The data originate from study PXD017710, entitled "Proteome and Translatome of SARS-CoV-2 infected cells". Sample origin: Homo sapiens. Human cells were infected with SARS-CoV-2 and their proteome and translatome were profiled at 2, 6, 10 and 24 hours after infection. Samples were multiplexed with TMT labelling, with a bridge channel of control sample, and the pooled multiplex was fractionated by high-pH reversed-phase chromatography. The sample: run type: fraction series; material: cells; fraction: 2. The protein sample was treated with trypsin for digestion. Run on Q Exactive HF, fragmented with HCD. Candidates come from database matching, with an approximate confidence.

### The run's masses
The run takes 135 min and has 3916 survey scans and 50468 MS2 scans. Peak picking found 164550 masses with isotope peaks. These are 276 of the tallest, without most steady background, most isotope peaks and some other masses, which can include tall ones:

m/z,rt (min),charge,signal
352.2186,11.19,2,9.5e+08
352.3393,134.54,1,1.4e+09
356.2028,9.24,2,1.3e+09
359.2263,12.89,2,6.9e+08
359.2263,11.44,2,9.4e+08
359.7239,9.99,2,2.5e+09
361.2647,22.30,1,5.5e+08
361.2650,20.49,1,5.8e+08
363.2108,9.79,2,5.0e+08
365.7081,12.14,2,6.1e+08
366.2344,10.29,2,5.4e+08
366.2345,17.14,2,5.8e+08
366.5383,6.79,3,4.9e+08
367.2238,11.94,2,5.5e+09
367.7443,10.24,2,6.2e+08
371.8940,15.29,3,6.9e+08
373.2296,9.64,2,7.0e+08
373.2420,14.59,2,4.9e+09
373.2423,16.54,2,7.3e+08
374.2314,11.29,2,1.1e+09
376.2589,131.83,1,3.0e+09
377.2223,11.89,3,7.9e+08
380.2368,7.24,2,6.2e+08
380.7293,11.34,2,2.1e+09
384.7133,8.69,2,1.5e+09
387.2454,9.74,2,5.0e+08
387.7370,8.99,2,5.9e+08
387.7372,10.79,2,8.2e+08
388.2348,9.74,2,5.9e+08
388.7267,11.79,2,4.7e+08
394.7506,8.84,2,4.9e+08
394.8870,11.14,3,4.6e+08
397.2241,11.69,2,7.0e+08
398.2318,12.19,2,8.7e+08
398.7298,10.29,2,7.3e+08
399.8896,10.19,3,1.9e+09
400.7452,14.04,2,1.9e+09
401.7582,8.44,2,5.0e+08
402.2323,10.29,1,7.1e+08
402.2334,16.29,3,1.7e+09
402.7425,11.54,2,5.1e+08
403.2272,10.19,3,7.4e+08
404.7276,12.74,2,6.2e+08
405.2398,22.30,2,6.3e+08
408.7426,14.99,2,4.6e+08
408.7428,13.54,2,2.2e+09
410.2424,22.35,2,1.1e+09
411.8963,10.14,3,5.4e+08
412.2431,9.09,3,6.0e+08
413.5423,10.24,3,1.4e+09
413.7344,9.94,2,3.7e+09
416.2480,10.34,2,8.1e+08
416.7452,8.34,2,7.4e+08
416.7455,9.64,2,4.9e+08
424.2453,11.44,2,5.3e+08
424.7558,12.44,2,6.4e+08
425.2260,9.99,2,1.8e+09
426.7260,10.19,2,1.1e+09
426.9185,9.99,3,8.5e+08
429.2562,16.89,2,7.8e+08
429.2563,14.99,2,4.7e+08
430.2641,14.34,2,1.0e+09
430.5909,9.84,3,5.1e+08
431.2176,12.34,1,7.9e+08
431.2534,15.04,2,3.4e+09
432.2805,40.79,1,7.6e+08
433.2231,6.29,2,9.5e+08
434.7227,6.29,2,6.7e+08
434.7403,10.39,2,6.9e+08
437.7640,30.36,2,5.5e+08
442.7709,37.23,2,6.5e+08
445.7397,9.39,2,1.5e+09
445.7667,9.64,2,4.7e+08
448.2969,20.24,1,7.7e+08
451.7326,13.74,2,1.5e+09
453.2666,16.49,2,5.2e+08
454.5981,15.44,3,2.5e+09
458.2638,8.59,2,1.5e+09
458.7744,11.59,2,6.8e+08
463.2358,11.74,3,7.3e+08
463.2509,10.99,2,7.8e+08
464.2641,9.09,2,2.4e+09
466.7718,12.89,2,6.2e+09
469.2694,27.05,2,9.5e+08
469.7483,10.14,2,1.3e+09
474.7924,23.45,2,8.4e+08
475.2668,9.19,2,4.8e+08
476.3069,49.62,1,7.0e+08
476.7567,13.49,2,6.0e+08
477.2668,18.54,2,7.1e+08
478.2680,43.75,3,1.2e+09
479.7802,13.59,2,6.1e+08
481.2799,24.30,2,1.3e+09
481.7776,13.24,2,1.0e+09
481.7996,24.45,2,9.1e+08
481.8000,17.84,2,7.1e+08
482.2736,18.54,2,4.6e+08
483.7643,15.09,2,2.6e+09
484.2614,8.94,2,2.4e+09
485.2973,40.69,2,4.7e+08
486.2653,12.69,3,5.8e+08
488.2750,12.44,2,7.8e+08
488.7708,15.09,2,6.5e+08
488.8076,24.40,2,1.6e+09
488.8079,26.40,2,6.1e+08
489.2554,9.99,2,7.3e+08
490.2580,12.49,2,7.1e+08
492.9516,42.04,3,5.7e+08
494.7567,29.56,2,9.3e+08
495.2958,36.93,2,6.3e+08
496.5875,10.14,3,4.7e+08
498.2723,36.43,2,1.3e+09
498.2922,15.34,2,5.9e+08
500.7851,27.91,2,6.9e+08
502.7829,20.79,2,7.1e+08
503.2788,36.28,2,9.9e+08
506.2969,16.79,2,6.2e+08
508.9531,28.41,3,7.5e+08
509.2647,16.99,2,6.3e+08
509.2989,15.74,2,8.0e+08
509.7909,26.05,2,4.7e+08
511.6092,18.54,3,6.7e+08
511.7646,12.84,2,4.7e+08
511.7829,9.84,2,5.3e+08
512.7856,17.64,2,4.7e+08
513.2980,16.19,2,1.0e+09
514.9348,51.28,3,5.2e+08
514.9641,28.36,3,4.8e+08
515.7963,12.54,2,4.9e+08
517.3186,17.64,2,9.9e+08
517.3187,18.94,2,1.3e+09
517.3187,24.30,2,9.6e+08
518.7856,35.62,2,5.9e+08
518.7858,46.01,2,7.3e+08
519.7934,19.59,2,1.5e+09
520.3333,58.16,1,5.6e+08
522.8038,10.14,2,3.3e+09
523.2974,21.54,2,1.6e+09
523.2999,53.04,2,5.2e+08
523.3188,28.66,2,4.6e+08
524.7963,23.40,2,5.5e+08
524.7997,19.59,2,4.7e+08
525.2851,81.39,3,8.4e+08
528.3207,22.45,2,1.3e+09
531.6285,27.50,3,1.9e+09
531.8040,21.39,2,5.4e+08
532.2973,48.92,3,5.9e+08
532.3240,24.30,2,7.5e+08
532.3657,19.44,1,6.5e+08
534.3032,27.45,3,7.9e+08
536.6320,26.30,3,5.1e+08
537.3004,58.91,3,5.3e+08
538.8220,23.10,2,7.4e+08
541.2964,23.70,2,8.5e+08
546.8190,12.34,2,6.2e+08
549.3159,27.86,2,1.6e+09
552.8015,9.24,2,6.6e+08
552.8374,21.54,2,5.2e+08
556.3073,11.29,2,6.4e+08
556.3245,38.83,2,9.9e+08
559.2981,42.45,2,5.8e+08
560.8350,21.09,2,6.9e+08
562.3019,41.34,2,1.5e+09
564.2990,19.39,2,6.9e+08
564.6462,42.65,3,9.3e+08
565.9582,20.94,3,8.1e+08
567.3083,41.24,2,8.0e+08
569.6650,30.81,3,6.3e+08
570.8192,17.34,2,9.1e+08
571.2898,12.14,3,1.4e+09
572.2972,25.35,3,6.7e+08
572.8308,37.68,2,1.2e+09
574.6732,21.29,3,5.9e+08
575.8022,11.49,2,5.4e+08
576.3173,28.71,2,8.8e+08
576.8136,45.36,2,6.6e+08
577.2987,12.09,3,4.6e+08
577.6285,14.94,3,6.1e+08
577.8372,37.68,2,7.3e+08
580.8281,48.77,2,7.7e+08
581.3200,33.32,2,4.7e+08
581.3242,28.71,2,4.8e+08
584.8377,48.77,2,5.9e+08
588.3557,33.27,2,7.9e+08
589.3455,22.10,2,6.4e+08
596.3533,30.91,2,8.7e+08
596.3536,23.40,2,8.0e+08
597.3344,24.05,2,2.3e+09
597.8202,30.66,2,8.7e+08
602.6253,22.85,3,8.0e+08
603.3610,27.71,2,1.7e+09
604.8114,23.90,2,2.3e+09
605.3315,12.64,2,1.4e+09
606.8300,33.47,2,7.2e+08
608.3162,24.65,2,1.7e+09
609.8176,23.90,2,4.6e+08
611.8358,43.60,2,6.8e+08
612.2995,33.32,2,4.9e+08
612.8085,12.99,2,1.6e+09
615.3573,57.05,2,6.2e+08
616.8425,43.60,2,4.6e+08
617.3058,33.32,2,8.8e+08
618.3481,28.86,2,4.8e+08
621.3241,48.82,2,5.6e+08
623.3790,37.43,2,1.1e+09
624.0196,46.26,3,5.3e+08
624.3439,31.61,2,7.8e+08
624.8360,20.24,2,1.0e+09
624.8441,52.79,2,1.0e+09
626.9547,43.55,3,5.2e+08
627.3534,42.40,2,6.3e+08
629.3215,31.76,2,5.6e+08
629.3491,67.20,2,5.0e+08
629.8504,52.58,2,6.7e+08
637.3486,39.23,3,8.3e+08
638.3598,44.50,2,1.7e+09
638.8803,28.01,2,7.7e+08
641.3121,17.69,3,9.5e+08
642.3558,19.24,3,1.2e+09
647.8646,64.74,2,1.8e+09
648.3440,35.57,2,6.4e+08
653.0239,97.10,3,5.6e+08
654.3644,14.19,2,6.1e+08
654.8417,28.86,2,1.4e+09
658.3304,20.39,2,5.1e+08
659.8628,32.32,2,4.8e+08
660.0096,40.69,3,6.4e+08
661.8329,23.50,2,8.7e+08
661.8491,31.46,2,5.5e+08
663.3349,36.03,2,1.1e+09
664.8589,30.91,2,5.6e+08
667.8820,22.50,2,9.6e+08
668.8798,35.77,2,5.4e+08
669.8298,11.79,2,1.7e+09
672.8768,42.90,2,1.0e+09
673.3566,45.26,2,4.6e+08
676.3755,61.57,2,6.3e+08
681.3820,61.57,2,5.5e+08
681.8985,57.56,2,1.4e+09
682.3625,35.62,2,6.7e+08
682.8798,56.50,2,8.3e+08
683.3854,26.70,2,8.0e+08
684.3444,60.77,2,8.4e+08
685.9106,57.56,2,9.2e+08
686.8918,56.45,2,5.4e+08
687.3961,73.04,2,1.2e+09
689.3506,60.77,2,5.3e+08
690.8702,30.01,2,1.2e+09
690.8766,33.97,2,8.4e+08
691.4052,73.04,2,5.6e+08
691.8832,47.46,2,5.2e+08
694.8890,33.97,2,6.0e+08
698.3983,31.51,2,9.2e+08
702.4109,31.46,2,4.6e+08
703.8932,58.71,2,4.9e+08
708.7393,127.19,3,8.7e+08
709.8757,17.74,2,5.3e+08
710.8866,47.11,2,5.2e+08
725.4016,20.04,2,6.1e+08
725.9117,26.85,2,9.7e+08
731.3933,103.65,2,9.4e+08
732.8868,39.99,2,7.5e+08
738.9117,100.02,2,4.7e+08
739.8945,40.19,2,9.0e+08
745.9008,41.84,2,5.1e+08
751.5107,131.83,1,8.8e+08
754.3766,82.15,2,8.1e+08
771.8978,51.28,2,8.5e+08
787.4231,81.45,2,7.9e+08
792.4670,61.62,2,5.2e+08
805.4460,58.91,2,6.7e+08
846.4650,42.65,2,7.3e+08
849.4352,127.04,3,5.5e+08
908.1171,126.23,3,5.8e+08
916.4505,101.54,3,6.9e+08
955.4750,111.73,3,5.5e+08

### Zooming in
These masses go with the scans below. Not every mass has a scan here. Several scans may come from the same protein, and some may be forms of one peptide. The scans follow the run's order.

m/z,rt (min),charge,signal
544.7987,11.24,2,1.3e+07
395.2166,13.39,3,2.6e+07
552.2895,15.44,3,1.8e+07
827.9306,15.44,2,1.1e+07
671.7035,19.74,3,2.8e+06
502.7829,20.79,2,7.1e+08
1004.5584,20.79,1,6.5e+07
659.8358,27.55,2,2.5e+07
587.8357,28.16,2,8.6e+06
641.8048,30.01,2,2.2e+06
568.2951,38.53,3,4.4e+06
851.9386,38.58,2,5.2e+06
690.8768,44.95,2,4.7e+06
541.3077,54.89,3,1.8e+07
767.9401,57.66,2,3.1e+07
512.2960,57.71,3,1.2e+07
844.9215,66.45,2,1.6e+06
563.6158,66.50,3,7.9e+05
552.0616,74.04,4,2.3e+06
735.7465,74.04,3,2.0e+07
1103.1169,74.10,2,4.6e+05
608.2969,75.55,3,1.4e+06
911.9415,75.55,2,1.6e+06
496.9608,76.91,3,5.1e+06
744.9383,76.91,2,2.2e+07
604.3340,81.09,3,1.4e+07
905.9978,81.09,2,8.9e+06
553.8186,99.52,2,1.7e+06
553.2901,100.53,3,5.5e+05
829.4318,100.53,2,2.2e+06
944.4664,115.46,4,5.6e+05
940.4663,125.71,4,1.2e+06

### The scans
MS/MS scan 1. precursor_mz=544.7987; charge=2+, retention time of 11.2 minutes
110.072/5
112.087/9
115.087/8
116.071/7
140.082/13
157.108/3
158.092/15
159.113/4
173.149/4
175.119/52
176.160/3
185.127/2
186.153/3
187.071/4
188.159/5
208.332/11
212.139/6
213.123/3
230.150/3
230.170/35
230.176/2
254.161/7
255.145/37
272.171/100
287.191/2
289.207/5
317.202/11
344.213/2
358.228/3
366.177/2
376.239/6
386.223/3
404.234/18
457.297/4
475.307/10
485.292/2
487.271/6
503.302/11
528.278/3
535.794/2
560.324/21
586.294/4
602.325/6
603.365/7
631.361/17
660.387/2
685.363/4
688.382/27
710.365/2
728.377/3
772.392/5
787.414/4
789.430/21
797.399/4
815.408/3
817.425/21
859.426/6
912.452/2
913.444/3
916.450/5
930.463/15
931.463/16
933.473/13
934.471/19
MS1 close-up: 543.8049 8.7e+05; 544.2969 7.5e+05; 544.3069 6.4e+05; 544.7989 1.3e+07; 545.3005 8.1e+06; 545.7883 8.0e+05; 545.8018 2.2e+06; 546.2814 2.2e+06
Suggested sequence: (tmt)-SSVGAGEPR, near certain, 99%
From: Host cell factor 1 (HCFC1, P51610)
Labelled peaks: 112.087 -> imm. R-NH3; 157.108 -> y1-H2O; 158.092 -> y1-NH3; 175.119 -> y1; 187.071 -> int. GE; 230.170 -> cleaved tag; 254.161 -> y2-H2O; 255.145 -> y2-NH3; 272.171 -> y2; 289.207 -> a1; 317.202 -> b1; 376.239 -> a2; 386.223 -> b2-H2O; 404.234 -> b2; 475.307 -> a3; 485.292 -> b3-H2O; 503.302 -> b3; 535.794 -> precursor-H2O++; 560.324 -> b4; 586.294 -> y6; 603.365 -> a5; 631.361 -> b5; 660.387 -> a6; 685.363 -> y7; 688.382 -> b6; 772.392 -> y8; 789.430 -> a7; 817.425 -> b7

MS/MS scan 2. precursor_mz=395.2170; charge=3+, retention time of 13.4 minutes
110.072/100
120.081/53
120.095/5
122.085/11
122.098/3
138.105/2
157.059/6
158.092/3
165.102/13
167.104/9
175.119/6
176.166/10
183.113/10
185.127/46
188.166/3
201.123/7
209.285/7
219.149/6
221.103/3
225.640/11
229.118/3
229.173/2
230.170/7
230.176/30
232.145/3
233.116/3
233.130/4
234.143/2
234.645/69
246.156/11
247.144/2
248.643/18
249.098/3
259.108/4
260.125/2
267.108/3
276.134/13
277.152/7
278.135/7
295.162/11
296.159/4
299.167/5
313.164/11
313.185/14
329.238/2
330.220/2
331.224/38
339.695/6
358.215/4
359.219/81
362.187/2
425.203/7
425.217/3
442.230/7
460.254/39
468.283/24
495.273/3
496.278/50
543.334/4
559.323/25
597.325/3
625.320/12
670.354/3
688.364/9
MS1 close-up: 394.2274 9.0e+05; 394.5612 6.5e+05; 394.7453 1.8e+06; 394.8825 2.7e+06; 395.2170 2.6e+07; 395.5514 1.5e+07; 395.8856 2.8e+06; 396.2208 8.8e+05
Suggested sequence: (tmt)-EHRELDR, toss-up, 45%; alternatively (tmt)-EHDLERR, long shot, 10%
Labelled peaks for the leading candidate: 110.072 -> imm. H; 158.092 -> y1-NH3; 175.119 -> y1; 248.643 -> b2++; 331.224 -> a1; 359.219 -> b1; 468.283 -> a2; 496.278 -> b2; 670.354 -> y5-H2O; 688.364 -> y5

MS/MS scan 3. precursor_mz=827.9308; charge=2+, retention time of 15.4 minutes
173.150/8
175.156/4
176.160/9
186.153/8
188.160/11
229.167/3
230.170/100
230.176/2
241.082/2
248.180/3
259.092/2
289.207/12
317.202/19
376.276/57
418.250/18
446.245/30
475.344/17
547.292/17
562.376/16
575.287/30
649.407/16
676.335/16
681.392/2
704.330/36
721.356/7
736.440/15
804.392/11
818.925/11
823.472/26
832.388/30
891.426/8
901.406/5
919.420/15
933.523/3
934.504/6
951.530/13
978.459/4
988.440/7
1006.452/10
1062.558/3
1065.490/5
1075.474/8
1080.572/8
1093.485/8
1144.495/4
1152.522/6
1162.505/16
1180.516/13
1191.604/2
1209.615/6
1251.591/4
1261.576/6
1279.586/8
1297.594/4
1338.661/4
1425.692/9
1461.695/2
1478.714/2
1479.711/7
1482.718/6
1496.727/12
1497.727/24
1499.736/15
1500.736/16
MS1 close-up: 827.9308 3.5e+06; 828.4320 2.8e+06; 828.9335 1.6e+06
Suggested sequence: (tmt)-SEEEQSSSSVK(tmt), near certain, 99%
From: Heterogeneous nuclear ribonucleoproteins C1/C2 (HNRNPC, P07910)
Labelled peaks: 230.170 -> cleaved tag; 241.082 -> int. EE-H2O; 259.092 -> int. EE; 289.207 -> a1; 317.202 -> b1; 376.276 -> y1; 418.250 -> a2; 446.245 -> b2; 475.344 -> y2; 547.292 -> a3; 562.376 -> y3; 575.287 -> b3; 649.407 -> y4; 676.335 -> a4; 704.330 -> b4; 736.440 -> y5; 804.392 -> a5; 818.925 -> precursor-H2O++; 823.472 -> y6; 832.388 -> b5; 891.426 -> a6; 901.406 -> b6-H2O; 919.420 -> b6; 933.523 -> y7-H2O; 934.504 -> y7-NH3; 951.530 -> y7; 978.459 -> a7; 988.440 -> b7-H2O; 1006.452 -> b7; 1062.558 -> y8-H2O; 1065.490 -> a8; 1075.474 -> b8-H2O; 1080.572 -> y8; 1093.485 -> b8; 1152.522 -> a9; 1162.505 -> b9-H2O; 1180.516 -> b9; 1191.604 -> y9-H2O; 1209.615 -> y9; 1251.591 -> a10; 1261.576 -> b10-H2O; 1279.586 -> b10; 1338.661 -> y10

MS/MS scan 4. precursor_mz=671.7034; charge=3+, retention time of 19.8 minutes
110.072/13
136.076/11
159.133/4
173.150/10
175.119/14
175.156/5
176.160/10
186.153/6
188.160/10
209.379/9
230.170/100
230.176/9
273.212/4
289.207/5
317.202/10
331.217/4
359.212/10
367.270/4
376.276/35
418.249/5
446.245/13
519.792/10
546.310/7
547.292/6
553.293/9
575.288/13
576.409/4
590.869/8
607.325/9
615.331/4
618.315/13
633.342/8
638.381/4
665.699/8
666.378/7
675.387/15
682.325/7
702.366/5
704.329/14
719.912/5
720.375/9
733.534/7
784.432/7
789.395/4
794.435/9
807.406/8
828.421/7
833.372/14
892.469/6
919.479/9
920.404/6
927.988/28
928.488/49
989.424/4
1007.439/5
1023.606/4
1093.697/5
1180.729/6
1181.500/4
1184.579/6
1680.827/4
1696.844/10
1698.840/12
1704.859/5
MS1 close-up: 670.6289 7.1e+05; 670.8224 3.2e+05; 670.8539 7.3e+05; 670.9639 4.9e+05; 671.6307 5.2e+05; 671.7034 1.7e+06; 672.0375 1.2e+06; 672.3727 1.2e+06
Against scan 3, the neutral mass is about 358.24 Da heavier. The peaks in common include that scan's b1, b2, b3, b4 and y1.
Suggested sequence: (tmt)-SEEEQ(deam)SSSSVK(tmt)K(tmt), near certain, 99%
From: Heterogeneous nuclear ribonucleoproteins C1/C2 (HNRNPC, P07910)
Labelled peaks: 230.170 -> cleaved tag; 289.207 -> a1; 317.202 -> b1; 367.270 -> y2++; 376.276 -> y1; 418.249 -> a2; 446.245 -> b2; 547.292 -> a3; 575.288 -> b3; 590.869 -> y7++; 665.699 -> precursor-H2O+++; 704.329 -> b4; 719.912 -> y9++; 733.534 -> y2; 784.432 -> y10++; 833.372 -> b5; 920.404 -> b6; 989.424 -> b7-H2O; 1007.439 -> b7; 1093.697 -> y6; 1180.729 -> y7; 1181.500 -> b9

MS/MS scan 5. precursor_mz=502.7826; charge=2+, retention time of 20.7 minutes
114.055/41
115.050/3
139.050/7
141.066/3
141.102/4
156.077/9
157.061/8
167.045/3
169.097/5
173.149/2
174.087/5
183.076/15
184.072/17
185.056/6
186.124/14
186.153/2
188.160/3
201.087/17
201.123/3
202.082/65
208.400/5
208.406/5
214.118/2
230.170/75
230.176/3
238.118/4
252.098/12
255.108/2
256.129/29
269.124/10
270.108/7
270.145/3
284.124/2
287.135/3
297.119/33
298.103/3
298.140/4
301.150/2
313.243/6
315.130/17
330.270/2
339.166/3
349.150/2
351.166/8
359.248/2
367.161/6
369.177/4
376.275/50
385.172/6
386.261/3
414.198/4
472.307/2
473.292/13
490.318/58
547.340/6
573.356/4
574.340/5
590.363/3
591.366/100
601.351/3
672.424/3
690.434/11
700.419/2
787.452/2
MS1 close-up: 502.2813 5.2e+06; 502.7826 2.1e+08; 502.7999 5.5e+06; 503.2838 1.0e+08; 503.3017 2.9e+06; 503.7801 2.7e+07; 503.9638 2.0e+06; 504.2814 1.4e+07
Suggested sequence: (ac)-ASNVTNK(tmt), near certain, 99%
From: Heterogeneous nuclear ribonucleoproteins C1/C2 (HNRNPC, P07910) (or a close relative)
Labelled peaks: 114.055 -> b1; 174.087 -> int. SN-CO; 183.076 -> b2-H2O; 184.072 -> int. SN-H2O; 186.124 -> int. NV-CO; 201.087 -> b2; 201.123 -> int. VT; 202.082 -> int. SN; 214.118 -> int. NV; 230.170 -> cleaved tag; 287.135 -> a3; 297.119 -> b3-H2O; 298.103 -> b3-NH3; 301.150 -> int. SNV; 315.130 -> b3; 359.248 -> y1-NH3; 376.275 -> y1; 414.198 -> b4; 472.307 -> y2-H2O; 473.292 -> y2-NH3; 490.318 -> y2; 573.356 -> y3-H2O; 574.340 -> y3-NH3; 591.366 -> y3; 672.424 -> y4-H2O; 690.434 -> y4; 787.452 -> y5-NH3

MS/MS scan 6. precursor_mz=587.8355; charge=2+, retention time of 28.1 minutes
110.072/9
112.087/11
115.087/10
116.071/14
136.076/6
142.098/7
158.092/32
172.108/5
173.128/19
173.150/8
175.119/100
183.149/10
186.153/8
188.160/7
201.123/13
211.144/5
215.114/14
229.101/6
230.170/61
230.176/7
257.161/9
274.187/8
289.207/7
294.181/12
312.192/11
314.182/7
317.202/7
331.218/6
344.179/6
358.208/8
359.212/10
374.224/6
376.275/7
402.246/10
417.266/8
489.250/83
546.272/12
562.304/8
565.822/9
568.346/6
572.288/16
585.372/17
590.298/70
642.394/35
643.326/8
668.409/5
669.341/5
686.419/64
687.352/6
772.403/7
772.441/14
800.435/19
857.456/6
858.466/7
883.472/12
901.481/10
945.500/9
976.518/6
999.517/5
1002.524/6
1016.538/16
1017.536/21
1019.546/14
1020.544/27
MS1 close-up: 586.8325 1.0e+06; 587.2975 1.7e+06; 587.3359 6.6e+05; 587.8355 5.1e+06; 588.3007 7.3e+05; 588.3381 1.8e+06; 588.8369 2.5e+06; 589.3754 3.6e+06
Suggested sequence: (tmt)-SGDTPITVR, near certain, 99%
From: Sideroflexin-3 (SFXN3, Q9BWM7)
Labelled peaks: 112.087 -> imm. R-NH3; 158.092 -> y1-NH3; 173.128 -> int. TV-CO; 175.119 -> y1; 183.149 -> int. PI-CO; 201.123 -> int. TV; 211.144 -> int. PI; 230.170 -> cleaved tag; 257.161 -> y2-NH3; 274.187 -> y2; 289.207 -> a1; 294.181 -> int. TPI-H2O; 312.192 -> int. TPI; 317.202 -> b1; 358.208 -> y3-NH3; 374.224 -> b2; 489.250 -> b3; 562.304 -> a4; 568.346 -> y5-NH3; 572.288 -> b4-H2O; 585.372 -> y5; 590.298 -> b4; 668.409 -> y6-H2O; 669.341 -> b5-H2O; 686.419 -> y6; 687.352 -> b5; 772.441 -> a6; 800.435 -> b6; 858.466 -> y8; 883.472 -> b7-H2O; 901.481 -> b7

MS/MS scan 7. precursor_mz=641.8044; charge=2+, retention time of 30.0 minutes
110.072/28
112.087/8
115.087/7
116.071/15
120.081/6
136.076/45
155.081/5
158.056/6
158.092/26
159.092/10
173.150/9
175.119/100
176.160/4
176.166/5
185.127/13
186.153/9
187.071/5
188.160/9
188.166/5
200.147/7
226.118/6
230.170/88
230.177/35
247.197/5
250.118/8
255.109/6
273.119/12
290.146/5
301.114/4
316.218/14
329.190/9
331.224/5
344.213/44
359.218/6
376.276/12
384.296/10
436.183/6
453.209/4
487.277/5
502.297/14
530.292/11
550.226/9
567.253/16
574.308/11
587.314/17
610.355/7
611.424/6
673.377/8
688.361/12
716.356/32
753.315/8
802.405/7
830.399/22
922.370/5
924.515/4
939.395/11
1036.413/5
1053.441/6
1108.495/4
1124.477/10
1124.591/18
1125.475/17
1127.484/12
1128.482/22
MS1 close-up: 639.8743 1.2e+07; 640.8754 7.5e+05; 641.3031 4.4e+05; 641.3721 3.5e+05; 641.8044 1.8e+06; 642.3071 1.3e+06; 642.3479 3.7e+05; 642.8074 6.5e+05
Suggested sequence: (tmt)-NWGENYDR, near certain, 99%
From: Molybdate-anion transporter (MFSD5, Q6N075)
Labelled peaks: 112.087 -> imm. R-NH3; 136.076 -> imm. Y; 158.092 -> y1-NH3; 159.092 -> imm. W; 175.119 -> y1; 187.071 -> int. GE; 230.170 -> cleaved tag; 273.119 -> y2-NH3; 290.146 -> y2; 301.114 -> int. GEN; 316.218 -> a1; 344.213 -> b1; 436.183 -> y3-NH3; 453.209 -> y3; 502.297 -> a2; 530.292 -> b2; 550.226 -> y4-NH3; 567.253 -> y4; 587.314 -> b3; 688.361 -> a4; 716.356 -> b4; 753.315 -> y6; 802.405 -> a5; 830.399 -> b5; 922.370 -> y7-NH3; 939.395 -> y7; 1108.495 -> b7

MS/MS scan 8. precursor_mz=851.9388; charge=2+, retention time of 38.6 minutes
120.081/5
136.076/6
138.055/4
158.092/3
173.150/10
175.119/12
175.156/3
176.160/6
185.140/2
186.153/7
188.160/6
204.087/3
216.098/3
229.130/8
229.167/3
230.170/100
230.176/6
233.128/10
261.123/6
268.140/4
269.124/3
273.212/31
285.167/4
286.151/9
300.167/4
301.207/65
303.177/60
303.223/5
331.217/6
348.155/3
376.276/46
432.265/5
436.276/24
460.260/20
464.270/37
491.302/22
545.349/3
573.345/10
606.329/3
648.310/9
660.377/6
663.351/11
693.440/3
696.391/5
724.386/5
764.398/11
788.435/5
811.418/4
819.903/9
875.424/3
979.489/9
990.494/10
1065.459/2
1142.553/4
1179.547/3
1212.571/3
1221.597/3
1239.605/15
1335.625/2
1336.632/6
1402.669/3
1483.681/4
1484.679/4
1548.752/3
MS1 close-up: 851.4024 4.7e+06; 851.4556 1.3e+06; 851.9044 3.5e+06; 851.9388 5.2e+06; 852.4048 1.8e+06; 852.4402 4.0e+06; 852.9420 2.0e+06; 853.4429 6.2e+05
Suggested sequence: (tmt)-AYPYSQTGDDK(tmt), near certain, 99%
From: CCAAT/enhancer-binding protein zeta (CEBPZ, Q03701)
Labelled peaks: 136.076 -> imm. Y; 216.098 -> int. SQ; 230.170 -> cleaved tag; 233.128 -> int. YP-CO; 261.123 -> int. YP; 273.212 -> a1; 301.207 -> b1; 348.155 -> int. PYS; 376.276 -> y1; 436.276 -> a2; 464.270 -> b2; 491.302 -> y2; 606.329 -> y3; 663.351 -> y4; 696.391 -> a4; 724.386 -> b4; 764.398 -> y5; 811.418 -> b5; 875.424 -> y6-NH3; 979.489 -> y7; 1142.553 -> y8; 1212.571 -> b9; 1221.597 -> y9-H2O; 1239.605 -> y9; 1402.669 -> y10
Apparently also in the isolation window: (tmt)-TELSQSDM(ox)FDQR [z=2] - 175.119 -> y1; 303.177 -> y2; 460.260 -> b2; 573.345 -> b3; 660.377 -> b4; 788.435 -> b5; 990.494 -> b7

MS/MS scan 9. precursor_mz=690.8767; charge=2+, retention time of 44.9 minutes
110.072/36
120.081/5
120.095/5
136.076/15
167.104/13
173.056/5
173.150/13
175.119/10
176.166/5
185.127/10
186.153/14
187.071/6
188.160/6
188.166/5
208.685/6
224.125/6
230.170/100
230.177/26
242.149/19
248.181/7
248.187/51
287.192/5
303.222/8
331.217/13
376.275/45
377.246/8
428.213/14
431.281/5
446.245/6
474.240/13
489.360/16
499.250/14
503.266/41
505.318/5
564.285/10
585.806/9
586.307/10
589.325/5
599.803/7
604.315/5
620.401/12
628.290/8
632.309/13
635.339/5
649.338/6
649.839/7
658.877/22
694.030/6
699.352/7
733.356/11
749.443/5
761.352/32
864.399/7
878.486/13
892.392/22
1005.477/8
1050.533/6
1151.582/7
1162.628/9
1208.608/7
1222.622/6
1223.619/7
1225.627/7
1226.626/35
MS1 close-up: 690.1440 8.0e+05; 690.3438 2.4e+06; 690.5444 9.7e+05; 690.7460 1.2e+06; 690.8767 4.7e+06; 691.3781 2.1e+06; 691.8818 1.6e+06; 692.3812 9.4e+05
Suggested sequence: (tmt)-TGDEEMLK(tmt), near certain, 99%
From: Transcription elongation factor A protein-like 4 (TCEAL4, Q96EI5)
Labelled peaks: 230.170 -> cleaved tag; 303.222 -> a1; 331.217 -> b1; 376.275 -> y1; 489.360 -> y2; 503.266 -> b3; 604.315 -> a4; 620.401 -> y3; 632.309 -> b4; 733.356 -> a5; 749.443 -> y4; 761.352 -> b5; 864.399 -> a6; 878.486 -> y5; 892.392 -> b6; 1005.477 -> b7; 1050.533 -> y7

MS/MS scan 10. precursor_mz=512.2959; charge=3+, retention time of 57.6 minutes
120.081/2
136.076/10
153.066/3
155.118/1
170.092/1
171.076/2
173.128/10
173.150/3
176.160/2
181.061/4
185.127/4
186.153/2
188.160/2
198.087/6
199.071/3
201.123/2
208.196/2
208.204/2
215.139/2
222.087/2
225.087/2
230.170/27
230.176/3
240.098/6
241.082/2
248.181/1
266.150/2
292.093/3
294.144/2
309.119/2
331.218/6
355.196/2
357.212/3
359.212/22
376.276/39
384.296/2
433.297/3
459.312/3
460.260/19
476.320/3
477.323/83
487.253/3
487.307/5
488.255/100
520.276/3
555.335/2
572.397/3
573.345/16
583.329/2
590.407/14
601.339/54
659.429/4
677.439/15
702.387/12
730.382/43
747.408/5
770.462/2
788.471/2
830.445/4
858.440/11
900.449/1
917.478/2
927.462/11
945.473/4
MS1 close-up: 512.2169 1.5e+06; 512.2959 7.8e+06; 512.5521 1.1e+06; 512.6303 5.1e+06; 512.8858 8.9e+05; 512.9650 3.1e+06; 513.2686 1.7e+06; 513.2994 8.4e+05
Suggested sequence: (tmt)-EEIEQSLTK(tmt), near certain, 99%
From: E3 ubiquitin/ISG15 ligase TRIM25 (TRIM25, Q14258)
Labelled peaks: 173.128 -> int. SL-CO; 201.123 -> int. SL; 215.139 -> int. LT; 230.170 -> cleaved tag; 331.218 -> a1; 359.212 -> b1; 376.276 -> y1; 459.312 -> y2-H2O; 460.260 -> a2; 477.323 -> y2; 488.255 -> b2; 572.397 -> y3-H2O; 573.345 -> a3; 583.329 -> b3-H2O; 590.407 -> y3; 601.339 -> b3; 659.429 -> y4-H2O; 677.439 -> y4; 702.387 -> a4; 730.382 -> b4; 788.471 -> y5-NH3; 830.445 -> a5; 858.440 -> b5; 917.478 -> a6; 927.462 -> b6-H2O; 945.473 -> b6

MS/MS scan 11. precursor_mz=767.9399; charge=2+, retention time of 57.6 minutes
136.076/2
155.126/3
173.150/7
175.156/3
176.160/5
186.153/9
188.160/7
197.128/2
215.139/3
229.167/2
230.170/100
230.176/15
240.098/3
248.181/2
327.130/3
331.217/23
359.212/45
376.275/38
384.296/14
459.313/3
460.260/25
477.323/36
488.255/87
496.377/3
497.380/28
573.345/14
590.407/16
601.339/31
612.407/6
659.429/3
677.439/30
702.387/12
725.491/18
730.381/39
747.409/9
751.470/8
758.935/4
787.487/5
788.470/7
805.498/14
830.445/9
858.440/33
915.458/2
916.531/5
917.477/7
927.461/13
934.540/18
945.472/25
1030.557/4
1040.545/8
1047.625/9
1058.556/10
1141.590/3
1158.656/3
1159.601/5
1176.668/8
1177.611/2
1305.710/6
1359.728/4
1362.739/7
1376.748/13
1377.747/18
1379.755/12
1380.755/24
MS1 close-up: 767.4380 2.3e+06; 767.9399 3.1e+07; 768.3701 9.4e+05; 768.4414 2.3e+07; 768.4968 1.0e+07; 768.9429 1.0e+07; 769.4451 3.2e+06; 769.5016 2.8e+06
The same neutral mass as scan 10, at another charge and at about the same time. Shared peaks include that scan's b3, b4, b5, b6, y1, y2, y3 and y4.
Suggested sequence: (tmt)-EEIEQSLTK(tmt), near certain, 99%
From: E3 ubiquitin/ISG15 ligase TRIM25 (TRIM25, Q14258)
Labelled peaks: 197.128 -> int. LT-H2O; 215.139 -> int. LT; 230.170 -> cleaved tag; 331.217 -> a1; 359.212 -> b1; 376.275 -> y1; 459.313 -> y2-H2O; 460.260 -> a2; 477.323 -> y2; 488.255 -> b2; 573.345 -> a3; 590.407 -> y3; 601.339 -> b3; 659.429 -> y4-H2O; 677.439 -> y4; 702.387 -> a4; 730.381 -> b4; 758.935 -> precursor-H2O++; 787.487 -> y5-H2O; 788.470 -> y5-NH3; 805.498 -> y5; 830.445 -> a5; 858.440 -> b5; 916.531 -> y6-H2O; 917.477 -> a6; 927.461 -> b6-H2O; 934.540 -> y6; 945.472 -> b6; 1030.557 -> a7; 1040.545 -> b7-H2O; 1047.625 -> y7; 1058.556 -> b7; 1141.590 -> b8-H2O; 1158.656 -> y8-H2O; 1159.601 -> b8; 1176.668 -> y8

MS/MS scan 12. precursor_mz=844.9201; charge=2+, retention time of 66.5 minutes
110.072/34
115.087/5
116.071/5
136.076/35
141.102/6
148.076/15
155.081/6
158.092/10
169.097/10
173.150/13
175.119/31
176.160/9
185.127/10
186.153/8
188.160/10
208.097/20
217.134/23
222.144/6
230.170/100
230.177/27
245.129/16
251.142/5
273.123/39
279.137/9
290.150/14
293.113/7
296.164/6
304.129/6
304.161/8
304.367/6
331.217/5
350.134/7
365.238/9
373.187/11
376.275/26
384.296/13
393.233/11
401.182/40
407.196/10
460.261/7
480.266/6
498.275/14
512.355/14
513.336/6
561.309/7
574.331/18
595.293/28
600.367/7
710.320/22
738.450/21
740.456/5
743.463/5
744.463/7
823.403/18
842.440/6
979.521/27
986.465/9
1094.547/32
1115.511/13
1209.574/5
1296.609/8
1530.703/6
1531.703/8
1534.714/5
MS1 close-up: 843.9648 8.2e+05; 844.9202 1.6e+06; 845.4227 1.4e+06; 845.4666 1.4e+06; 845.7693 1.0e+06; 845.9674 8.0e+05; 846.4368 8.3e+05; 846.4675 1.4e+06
Suggested sequence: (tmt)-YSN(deam)DLYELQASR, near certain, 99%
From: Host cell factor 1 (HCFC1, P51610)
Labelled peaks: 136.076 -> imm. Y; 158.092 -> y1-NH3; 175.119 -> y1; 230.170 -> cleaved tag; 365.238 -> a1; 393.233 -> b1; 480.266 -> b2; 574.331 -> y5; 595.293 -> b3; 710.320 -> b4; 823.403 -> b5; 979.521 -> y8; 986.465 -> b6; 1094.547 -> y9; 1115.511 -> b7; 1209.574 -> y10; 1296.609 -> y11

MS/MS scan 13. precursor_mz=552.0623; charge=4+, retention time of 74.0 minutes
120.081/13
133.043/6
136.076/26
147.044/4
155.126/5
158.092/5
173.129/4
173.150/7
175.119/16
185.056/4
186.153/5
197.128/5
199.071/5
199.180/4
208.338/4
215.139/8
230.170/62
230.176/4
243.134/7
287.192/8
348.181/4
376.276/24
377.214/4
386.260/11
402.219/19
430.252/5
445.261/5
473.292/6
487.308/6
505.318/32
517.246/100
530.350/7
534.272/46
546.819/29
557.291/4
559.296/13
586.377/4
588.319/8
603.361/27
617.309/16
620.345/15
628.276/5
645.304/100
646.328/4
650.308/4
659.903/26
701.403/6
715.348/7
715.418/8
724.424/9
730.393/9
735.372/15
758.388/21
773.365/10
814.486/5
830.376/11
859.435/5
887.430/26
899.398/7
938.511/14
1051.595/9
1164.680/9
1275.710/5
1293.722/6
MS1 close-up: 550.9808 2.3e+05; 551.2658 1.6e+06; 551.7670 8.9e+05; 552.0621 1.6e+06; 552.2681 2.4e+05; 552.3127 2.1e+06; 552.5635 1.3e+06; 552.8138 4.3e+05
Suggested sequence: (tmt)-GDDQLELIK(tmt)DDEK(tmt), near certain, 99%
From: Heterogeneous nuclear ribonucleoproteins C1/C2 (HNRNPC, P07910) (or a close relative)
Labelled peaks: 215.139 -> int. LE-CO; 230.170 -> cleaved tag; 243.134 -> int. LE; 287.192 -> b1; 376.276 -> y1; 402.219 -> b2; 473.292 -> int. K(tmt)D; 487.308 -> y2-H2O; 505.318 -> y2; 517.246 -> b3; 546.819 -> y5++; 586.377 -> int. IK(tmt)D; 588.319 -> int. K(tmt)DD; 603.361 -> y6++; 617.309 -> a4; 620.345 -> y3; 628.276 -> b4-NH3; 645.304 -> b4; 659.903 -> y7++; 701.403 -> int. IK(tmt)DD; 715.418 -> y8-H2O++; 724.424 -> y8++; 730.393 -> a5; 735.372 -> y4; 758.388 -> b5; 859.435 -> a6; 887.430 -> b6

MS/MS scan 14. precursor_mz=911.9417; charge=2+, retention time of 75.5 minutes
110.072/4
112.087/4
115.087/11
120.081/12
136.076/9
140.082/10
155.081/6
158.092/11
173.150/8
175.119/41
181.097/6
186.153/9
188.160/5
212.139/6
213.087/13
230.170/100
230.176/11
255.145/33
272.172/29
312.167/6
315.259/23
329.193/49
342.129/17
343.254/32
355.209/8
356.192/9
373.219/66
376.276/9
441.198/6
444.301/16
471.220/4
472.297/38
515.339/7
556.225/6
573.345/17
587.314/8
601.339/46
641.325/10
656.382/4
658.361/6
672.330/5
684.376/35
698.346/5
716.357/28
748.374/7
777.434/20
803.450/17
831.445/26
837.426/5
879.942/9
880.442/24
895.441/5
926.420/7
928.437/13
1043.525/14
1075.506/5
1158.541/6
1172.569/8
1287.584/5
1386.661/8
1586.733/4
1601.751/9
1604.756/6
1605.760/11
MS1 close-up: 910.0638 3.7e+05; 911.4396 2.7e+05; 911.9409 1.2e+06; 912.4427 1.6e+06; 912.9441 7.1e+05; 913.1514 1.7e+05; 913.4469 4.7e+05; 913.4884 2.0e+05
Suggested sequence: (tmt)-LEEM(ox)FPDEVDTPR, near certain, 99%
From: Pre-rRNA-processing protein TSR1 homolog (TSR1, Q2NL82)
Labelled peaks: 112.087 -> imm. R-NH3; 120.081 -> imm. F; 158.092 -> y1-NH3; 175.119 -> y1; 213.087 -> int. PD; 230.170 -> cleaved tag; 255.145 -> y2-NH3; 272.172 -> y2; 315.259 -> a1; 342.129 -> int. PDE; 343.254 -> b1; 355.209 -> y3-H2O; 356.192 -> y3-NH3; 373.219 -> y3; 441.198 -> int. PDEV; 444.301 -> a2; 471.220 -> y4-NH3; 472.297 -> b2; 556.225 -> int. PDEVD; 573.345 -> a3; 587.314 -> y5; 601.339 -> b3; 684.376 -> b4-CH4SO; 698.346 -> y6-H2O; 716.357 -> y6; 748.374 -> b4; 831.445 -> b5-CH4SO; 879.942 -> precursor-CH4SO++; 895.441 -> b5; 928.437 -> y8; 1043.525 -> b7-CH4SO; 1075.506 -> y9; 1158.541 -> y10-CH4SO; 1172.569 -> b8-CH4SO; 1287.584 -> y11-CH4SO; 1386.661 -> b10-CH4SO

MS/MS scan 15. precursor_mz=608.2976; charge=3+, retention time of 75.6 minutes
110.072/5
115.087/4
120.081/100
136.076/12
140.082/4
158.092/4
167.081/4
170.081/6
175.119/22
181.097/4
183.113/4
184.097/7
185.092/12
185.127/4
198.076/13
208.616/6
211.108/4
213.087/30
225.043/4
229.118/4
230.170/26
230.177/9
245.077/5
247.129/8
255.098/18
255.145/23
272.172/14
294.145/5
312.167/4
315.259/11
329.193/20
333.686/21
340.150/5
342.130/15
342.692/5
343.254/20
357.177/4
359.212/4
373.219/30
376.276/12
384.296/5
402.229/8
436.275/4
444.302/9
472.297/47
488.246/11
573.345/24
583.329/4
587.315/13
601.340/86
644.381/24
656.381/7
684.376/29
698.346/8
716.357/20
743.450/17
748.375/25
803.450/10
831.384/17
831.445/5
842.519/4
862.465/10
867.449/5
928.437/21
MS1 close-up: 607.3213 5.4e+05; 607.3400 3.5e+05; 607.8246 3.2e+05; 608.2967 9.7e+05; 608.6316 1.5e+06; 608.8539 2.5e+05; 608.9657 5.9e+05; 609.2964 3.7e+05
The same neutral mass as scan 14, at another charge and at about the same time. The peaks in common include scan 14's b3, b4, y1, y2, y3, y5, y6 and y8.
Suggested sequence: (tmt)-LEEM(ox)FPDEVDTPR, near certain, 99%
From: Pre-rRNA-processing protein TSR1 homolog (TSR1, Q2NL82)
Labelled peaks: 120.081 -> imm. F; 158.092 -> y1-NH3; 175.119 -> y1; 185.092 -> int. PD-CO; 211.108 -> int. EV-H2O; 213.087 -> int. PD; 229.118 -> int. EV; 230.170 -> cleaved tag; 245.077 -> int. DE; 255.145 -> y2-NH3; 272.172 -> y2; 315.259 -> a1; 342.130 -> int. PDE; 343.254 -> b1; 373.219 -> y3; 444.302 -> a2; 472.297 -> b2; 488.246 -> y4; 573.345 -> a3; 583.329 -> b3-H2O; 587.315 -> y5; 601.340 -> b3; 684.376 -> b4-CH4SO; 698.346 -> y6-H2O; 716.357 -> y6; 748.375 -> b4; 831.384 -> y7; 831.445 -> b5-CH4SO; 928.437 -> y8

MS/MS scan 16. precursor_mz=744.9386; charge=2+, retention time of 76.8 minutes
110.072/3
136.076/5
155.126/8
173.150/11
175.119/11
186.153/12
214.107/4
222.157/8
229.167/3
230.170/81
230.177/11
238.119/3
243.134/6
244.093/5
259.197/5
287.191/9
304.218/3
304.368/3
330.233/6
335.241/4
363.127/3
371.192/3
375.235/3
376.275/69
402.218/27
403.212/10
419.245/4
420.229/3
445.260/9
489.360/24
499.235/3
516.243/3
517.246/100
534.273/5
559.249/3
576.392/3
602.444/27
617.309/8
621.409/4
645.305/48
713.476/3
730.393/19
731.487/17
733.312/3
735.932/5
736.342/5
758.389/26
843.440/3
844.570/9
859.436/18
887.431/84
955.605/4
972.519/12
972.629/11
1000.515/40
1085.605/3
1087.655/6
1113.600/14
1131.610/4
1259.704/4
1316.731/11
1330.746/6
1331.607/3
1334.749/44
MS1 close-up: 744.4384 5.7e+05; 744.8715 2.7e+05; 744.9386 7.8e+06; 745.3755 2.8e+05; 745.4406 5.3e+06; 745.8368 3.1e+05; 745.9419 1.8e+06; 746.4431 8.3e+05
Relative to scan 13, this peptide measures about 716.36 Da lighter. The peaks in common include that scan's b1, b2, b3, b4, b5, b6 and y1.
Suggested sequence: (tmt)-GDDQLELIK(tmt), near certain, 99%
From: Heterogeneous nuclear ribonucleoproteins C1/C2 (HNRNPC, P07910) (or a close relative)
Labelled peaks: 230.170 -> cleaved tag; 243.134 -> int. LE; 244.093 -> int. DQ; 259.197 -> a1; 287.191 -> b1; 371.192 -> int. QLE; 376.275 -> y1; 402.218 -> b2; 489.360 -> y2; 499.235 -> b3-H2O; 517.246 -> b3; 602.444 -> y3; 617.309 -> a4; 645.305 -> b4; 713.476 -> y4-H2O; 730.393 -> a5; 731.487 -> y4; 735.932 -> precursor-H2O++; 758.389 -> b5; 844.570 -> y5; 859.436 -> a6; 887.431 -> b6; 955.605 -> y6-NH3; 972.519 -> a7; 972.629 -> y6; 1000.515 -> b7; 1085.605 -> a8; 1087.655 -> y7; 1113.600 -> b8

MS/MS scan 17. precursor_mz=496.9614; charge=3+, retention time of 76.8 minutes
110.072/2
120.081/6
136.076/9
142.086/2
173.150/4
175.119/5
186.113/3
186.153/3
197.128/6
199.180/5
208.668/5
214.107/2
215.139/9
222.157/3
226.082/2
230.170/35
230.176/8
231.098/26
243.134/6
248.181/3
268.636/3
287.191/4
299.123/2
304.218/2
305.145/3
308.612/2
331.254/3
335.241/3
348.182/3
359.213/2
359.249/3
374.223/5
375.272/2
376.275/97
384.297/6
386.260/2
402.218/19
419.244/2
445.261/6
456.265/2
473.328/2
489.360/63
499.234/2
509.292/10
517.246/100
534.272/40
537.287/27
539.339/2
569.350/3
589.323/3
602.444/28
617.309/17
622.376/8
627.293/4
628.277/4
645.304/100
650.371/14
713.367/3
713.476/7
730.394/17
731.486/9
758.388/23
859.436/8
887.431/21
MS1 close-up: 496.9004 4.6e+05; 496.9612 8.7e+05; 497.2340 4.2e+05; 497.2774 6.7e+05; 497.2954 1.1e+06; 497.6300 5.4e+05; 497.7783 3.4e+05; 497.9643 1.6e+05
The same neutral mass as scan 16, in a different charge state and at about the same time. Shared peaks include scan 16's b3, b4, b5, b6, y1, y2, y3 and y4.
Suggested sequence: (tmt)-GDDQLELIK(tmt), near certain, 99%
From: Heterogeneous nuclear ribonucleoproteins C1/C2 (HNRNPC, P07910) (or a close relative)
Labelled peaks: 215.139 -> int. LE-CO; 230.170 -> cleaved tag; 243.134 -> int. LE; 287.191 -> b1; 359.249 -> y1-NH3; 374.223 -> a2; 376.275 -> y1; 402.218 -> b2; 489.360 -> y2; 499.234 -> b3-H2O; 517.246 -> b3; 602.444 -> y3; 617.309 -> a4; 627.293 -> b4-H2O; 628.277 -> b4-NH3; 645.304 -> b4; 713.476 -> y4-H2O; 730.394 -> a5; 731.486 -> y4; 758.388 -> b5; 859.436 -> a6; 887.431 -> b6

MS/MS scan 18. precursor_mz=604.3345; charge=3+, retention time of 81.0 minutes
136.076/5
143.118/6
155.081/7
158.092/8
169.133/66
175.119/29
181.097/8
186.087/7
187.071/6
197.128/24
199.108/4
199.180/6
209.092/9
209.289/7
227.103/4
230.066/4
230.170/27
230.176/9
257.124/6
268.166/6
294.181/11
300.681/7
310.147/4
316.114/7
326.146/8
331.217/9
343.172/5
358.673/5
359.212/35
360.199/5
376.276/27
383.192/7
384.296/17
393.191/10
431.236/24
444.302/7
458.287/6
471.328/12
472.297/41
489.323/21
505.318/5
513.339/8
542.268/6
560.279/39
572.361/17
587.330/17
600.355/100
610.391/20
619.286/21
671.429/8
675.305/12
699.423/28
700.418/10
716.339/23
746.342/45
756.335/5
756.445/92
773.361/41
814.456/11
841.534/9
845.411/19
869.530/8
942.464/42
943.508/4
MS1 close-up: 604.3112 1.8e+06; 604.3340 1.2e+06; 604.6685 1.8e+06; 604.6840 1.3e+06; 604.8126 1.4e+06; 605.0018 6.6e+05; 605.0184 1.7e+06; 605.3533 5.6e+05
Suggested sequence: (tmt)-ELQVGIPVADEAGQR, near certain, 99%
From: Sideroflexin-3 (SFXN3, Q9BWM7)
Labelled peaks: 158.092 -> y1-NH3; 169.133 -> int. PV-CO; 175.119 -> y1; 186.087 -> int. GQ; 187.071 -> int. AD; 197.128 -> int. PV; 230.170 -> cleaved tag; 257.124 -> int. AGQ; 268.166 -> int. GIP; 316.114 -> int. ADE; 331.217 -> a1; 343.172 -> y3-NH3; 359.212 -> b1; 360.199 -> y3; 383.192 -> int. PVAD; 431.236 -> y4; 444.302 -> a2; 472.297 -> b2; 542.268 -> y5-H2O; 560.279 -> y5; 572.361 -> a3; 600.355 -> b3; 671.429 -> a4; 675.305 -> y6; 699.423 -> b4; 746.342 -> y7; 756.445 -> b5; 841.534 -> a6; 845.411 -> y8; 869.530 -> b6; 942.464 -> y9

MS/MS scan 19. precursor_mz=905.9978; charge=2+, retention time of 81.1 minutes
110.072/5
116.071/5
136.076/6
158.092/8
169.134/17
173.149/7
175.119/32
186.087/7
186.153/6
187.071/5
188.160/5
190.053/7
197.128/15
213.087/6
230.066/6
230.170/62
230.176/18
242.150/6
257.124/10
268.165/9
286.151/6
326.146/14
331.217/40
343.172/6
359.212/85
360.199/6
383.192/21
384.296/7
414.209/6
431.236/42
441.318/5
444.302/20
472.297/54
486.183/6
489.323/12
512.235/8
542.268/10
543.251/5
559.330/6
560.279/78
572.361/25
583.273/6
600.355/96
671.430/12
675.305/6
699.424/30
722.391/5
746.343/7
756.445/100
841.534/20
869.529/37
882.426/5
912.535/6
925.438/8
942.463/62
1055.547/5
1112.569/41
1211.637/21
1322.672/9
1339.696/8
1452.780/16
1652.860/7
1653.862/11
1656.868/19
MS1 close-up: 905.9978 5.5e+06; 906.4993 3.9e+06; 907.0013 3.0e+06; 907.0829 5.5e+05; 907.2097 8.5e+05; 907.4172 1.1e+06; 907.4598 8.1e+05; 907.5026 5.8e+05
The same neutral mass as scan 18, at another charge and at about the same time. Recurring here: scan 18's b6, y1, y3, y4, y5, y6, y7 and y9.
Suggested sequence: (tmt)-ELQVGIPVADEAGQR, near certain, 99%
From: Sideroflexin-3 (SFXN3, Q9BWM7)
Labelled peaks: 158.092 -> y1-NH3; 169.134 -> int. PV-CO; 175.119 -> y1; 186.087 -> int. GQ; 187.071 -> int. AD; 197.128 -> int. PV; 230.170 -> cleaved tag; 242.150 -> int. LQ; 257.124 -> int. AGQ; 268.165 -> int. GIP; 286.151 -> y2-NH3; 331.217 -> a1; 343.172 -> y3-NH3; 359.212 -> b1; 360.199 -> y3; 383.192 -> int. PVAD; 414.209 -> y4-NH3; 431.236 -> y4; 444.302 -> a2; 472.297 -> b2; 512.235 -> int. PVADE; 542.268 -> y5-H2O; 543.251 -> y5-NH3; 560.279 -> y5; 572.361 -> a3; 583.273 -> int. PVADEA; 600.355 -> b3; 671.430 -> a4; 675.305 -> y6; 699.424 -> b4; 746.343 -> y7; 756.445 -> b5; 841.534 -> a6; 869.529 -> b6; 925.438 -> y9-NH3; 942.463 -> y9; 1055.547 -> y10; 1112.569 -> y11; 1211.637 -> y12; 1322.672 -> y13-NH3; 1339.696 -> y13; 1452.780 -> y14

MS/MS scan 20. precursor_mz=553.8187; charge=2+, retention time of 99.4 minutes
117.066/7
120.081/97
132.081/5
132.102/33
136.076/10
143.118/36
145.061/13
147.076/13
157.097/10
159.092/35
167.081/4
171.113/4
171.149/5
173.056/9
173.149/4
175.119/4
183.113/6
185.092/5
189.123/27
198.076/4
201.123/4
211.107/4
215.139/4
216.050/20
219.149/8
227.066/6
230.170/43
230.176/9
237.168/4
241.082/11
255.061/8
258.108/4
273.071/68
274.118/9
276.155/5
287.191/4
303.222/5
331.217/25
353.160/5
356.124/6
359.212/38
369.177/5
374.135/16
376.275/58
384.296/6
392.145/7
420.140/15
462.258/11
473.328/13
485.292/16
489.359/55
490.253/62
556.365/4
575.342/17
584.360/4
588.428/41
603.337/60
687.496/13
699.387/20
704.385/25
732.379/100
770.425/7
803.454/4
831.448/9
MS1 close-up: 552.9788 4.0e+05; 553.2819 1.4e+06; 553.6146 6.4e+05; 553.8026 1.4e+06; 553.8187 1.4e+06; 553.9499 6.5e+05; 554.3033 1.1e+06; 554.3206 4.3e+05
Suggested sequence: no peptide assigned

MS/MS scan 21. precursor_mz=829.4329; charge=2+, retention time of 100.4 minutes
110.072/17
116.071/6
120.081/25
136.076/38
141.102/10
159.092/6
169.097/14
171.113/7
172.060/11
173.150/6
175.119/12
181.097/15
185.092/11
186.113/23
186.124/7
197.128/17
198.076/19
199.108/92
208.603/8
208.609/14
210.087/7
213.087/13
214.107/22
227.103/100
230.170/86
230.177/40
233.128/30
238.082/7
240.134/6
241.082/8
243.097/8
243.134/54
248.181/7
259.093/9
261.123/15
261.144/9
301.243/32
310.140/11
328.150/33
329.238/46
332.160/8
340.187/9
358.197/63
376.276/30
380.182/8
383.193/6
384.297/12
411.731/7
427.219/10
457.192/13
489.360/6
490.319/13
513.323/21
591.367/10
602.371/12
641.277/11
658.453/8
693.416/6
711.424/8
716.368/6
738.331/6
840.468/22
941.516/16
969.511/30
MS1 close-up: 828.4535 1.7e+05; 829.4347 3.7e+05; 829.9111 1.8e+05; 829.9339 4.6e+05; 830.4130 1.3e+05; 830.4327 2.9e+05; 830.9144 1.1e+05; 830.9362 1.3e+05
Suggested sequence: (tmt)-VPSPTEEPYAPEL, near certain, 99%
From: Molybdate-anion transporter (MFSD5, Q6N075)
Labelled peaks: 136.076 -> imm. Y; 230.170 -> cleaved tag; 243.134 -> y2-H2O; 261.144 -> y2; 301.243 -> a1; 310.140 -> int. PTE-H2O; 328.150 -> int. PTE; 329.238 -> b1; 332.160 -> int. PYA; 340.187 -> y3-H2O; 358.197 -> y3; 383.193 -> int. PSPT; 457.192 -> int. PTEE; 513.323 -> b3; 641.277 -> int. PSPTEE; 693.416 -> b5-H2O; 711.424 -> b5; 840.468 -> b6; 941.516 -> a7; 969.511 -> b7

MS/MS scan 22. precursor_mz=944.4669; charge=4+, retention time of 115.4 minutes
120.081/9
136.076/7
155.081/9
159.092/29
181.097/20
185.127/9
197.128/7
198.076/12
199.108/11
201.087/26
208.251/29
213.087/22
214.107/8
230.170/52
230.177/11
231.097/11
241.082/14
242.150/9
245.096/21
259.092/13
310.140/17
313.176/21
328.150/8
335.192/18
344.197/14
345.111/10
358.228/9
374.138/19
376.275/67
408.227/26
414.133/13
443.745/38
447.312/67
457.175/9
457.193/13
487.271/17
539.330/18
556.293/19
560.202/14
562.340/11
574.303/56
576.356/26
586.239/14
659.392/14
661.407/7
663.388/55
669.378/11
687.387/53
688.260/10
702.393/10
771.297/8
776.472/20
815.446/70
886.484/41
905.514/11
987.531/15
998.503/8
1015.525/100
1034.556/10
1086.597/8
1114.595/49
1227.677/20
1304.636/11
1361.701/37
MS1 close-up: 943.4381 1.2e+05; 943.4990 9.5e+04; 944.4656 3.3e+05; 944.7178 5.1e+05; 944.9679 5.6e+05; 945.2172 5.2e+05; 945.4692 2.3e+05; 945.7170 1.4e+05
Suggested sequence: (tmt)-QESLQAEVIPDPM(ox)EGEQTWPTEEELSEAK(tmt), near certain, 98%
From: Pre-rRNA-processing protein TSR1 homolog (TSR1, Q2NL82)
Labelled peaks: 159.092 -> imm. W; 181.097 -> int. PT-H2O; 199.108 -> int. PT; 201.087 -> int. AE; 213.087 -> int. PD; 230.170 -> cleaved tag; 231.097 -> int. TE; 241.082 -> int. EE-H2O; 242.150 -> int. LQ; 245.096 -> int. PM(ox); 259.092 -> int. EE; 310.140 -> int. PDP; 328.150 -> int. PTE; 358.228 -> b1; 374.138 -> int. PM(ox)E; 376.275 -> y1; 447.312 -> y2; 457.175 -> int. PDPM(ox); 457.193 -> int. PTEE; 487.271 -> b2; 556.293 -> b3-H2O; 560.202 -> int. PM(ox)EGE; 574.303 -> b3; 576.356 -> y3; 586.239 -> int. PTEEE; 659.392 -> a4; 663.388 -> y4; 669.378 -> b4-H2O; 687.387 -> b4; 688.260 -> int. PM(ox)EGEQ; 776.472 -> y5; 815.446 -> b5; 886.484 -> b6; 905.514 -> y6; 987.531 -> a7; 998.503 -> b7-NH3; 1015.525 -> b7; 1034.556 -> y7; 1086.597 -> a8; 1114.595 -> b8; 1227.677 -> b9; 1361.701 -> y10

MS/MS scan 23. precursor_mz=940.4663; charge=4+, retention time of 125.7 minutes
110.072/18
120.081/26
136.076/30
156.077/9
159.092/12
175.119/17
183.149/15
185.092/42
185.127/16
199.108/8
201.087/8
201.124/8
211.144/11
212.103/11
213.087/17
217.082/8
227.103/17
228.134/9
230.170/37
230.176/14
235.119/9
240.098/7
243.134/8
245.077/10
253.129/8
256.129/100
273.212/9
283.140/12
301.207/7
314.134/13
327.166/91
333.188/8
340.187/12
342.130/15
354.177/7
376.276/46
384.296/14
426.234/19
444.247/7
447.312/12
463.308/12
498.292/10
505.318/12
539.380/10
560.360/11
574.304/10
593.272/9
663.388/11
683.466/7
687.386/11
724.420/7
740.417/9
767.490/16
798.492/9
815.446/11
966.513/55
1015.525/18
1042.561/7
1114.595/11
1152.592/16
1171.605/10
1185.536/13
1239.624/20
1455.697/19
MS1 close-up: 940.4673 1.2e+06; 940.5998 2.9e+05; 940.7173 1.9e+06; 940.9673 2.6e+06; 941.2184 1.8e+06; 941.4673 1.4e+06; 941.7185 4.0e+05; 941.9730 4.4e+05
Compared with scan 22, this peptide measures about 16.00 Da lighter. The peaks in common include scan 22's b3, b4, b5, b7, b8, y1, y2 and y4.
Suggested sequence: (tmt)-QESLQAEVIPDPMEGEQTWPTEEELSEAK(tmt), very likely, 90%
From: Pre-rRNA-processing protein TSR1 homolog (TSR1, Q2NL82)
Labelled peaks: 159.092 -> imm. W; 230.170 -> cleaved tag; 376.276 -> y1; 447.312 -> y2; 574.304 -> b3; 663.388 -> y4; 687.386 -> b4; 815.446 -> b5; 1015.525 -> b7; 1114.595 -> b8

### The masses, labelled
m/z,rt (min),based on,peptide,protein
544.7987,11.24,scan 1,(tmt)-SSVGAGEPR,HCFC1
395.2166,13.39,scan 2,(tmt)-EHRELDR (only a guess),-
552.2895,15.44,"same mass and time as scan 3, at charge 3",(tmt)-SEEEQSSSSVK(tmt),HNRNPC
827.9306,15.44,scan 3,(tmt)-SEEEQSSSSVK(tmt),HNRNPC
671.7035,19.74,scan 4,(tmt)-SEEEQ(deam)SSSSVK(tmt)K(tmt),HNRNPC
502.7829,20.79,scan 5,(ac)-ASNVTNK(tmt),HNRNPC (or a close relative)
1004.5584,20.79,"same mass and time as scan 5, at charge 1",(ac)-ASNVTNK(tmt),HNRNPC (or a close relative)
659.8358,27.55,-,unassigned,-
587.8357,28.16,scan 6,(tmt)-SGDTPITVR,SFXN3
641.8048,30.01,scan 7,(tmt)-NWGENYDR,MFSD5
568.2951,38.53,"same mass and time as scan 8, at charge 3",(tmt)-AYPYSQTGDDK(tmt),CEBPZ
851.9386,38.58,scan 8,(tmt)-AYPYSQTGDDK(tmt),CEBPZ
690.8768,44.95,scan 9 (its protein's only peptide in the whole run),(tmt)-TGDEEMLK(tmt),TCEAL4 (rests on one peptide)
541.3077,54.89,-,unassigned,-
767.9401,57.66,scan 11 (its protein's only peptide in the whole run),(tmt)-EEIEQSLTK(tmt),TRIM25 (rests on one peptide)
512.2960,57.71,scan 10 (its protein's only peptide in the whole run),(tmt)-EEIEQSLTK(tmt),TRIM25 (rests on one peptide)
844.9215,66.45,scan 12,(tmt)-YSN(deam)DLYELQASR,HCFC1
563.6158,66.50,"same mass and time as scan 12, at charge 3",(tmt)-YSN(deam)DLYELQASR,HCFC1
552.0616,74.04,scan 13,(tmt)-GDDQLELIK(tmt)DDEK(tmt),HNRNPC (or a close relative)
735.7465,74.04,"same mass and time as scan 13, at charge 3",(tmt)-GDDQLELIK(tmt)DDEK(tmt),HNRNPC (or a close relative)
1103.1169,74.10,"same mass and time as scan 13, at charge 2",(tmt)-GDDQLELIK(tmt)DDEK(tmt),HNRNPC (or a close relative)
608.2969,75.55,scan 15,(tmt)-LEEM(ox)FPDEVDTPR,TSR1
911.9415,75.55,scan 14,(tmt)-LEEM(ox)FPDEVDTPR,TSR1
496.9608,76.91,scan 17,(tmt)-GDDQLELIK(tmt),HNRNPC (or a close relative)
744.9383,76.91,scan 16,(tmt)-GDDQLELIK(tmt),HNRNPC (or a close relative)
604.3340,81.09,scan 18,(tmt)-ELQVGIPVADEAGQR,SFXN3
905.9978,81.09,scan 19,(tmt)-ELQVGIPVADEAGQR,SFXN3
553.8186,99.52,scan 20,unassigned,-
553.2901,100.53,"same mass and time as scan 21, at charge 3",(tmt)-VPSPTEEPYAPEL,MFSD5
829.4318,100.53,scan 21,(tmt)-VPSPTEEPYAPEL,MFSD5
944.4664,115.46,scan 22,(tmt)-QESLQAEVIPDPM(ox)EGEQTWPTEEELSEAK(tmt),TSR1
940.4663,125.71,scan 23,(tmt)-QESLQAEVIPDPMEGEQTWPTEEELSEAK(tmt),TSR1

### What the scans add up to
- Scans 1 and 12: 2 peptides of Host cell factor 1 (HCFC1, P51610). These scans cover residues 106-117 and 1245-1253 of its 2035 residues.
- Scans 3, 4, 5, 13, 16 and 17: 5 peptides of Heterogeneous nuclear ribonucleoproteins C1/C2 (HNRNPC, P07910). These scans cover residues 2-8, 233-244 and 276-288 of its 306 residues. 3 of the peptides could also come from a close relative.
- Scans 6, 18 and 19: 2 peptides of Sideroflexin-3 (SFXN3, Q9BWM7). These scans cover residues 136-144 and 199-213 of its 321 residues.
- Scans 7 and 21: 2 peptides of Molybdate-anion transporter (MFSD5, Q6N075). These scans cover residues 221-228 and 438-450 of its 450 residues.
- Scans 14, 15, 22 and 23: 2 peptides of Pre-rRNA-processing protein TSR1 homolog (TSR1, Q2NL82). These scans cover residues 352-380 and 480-492 of its 804 residues.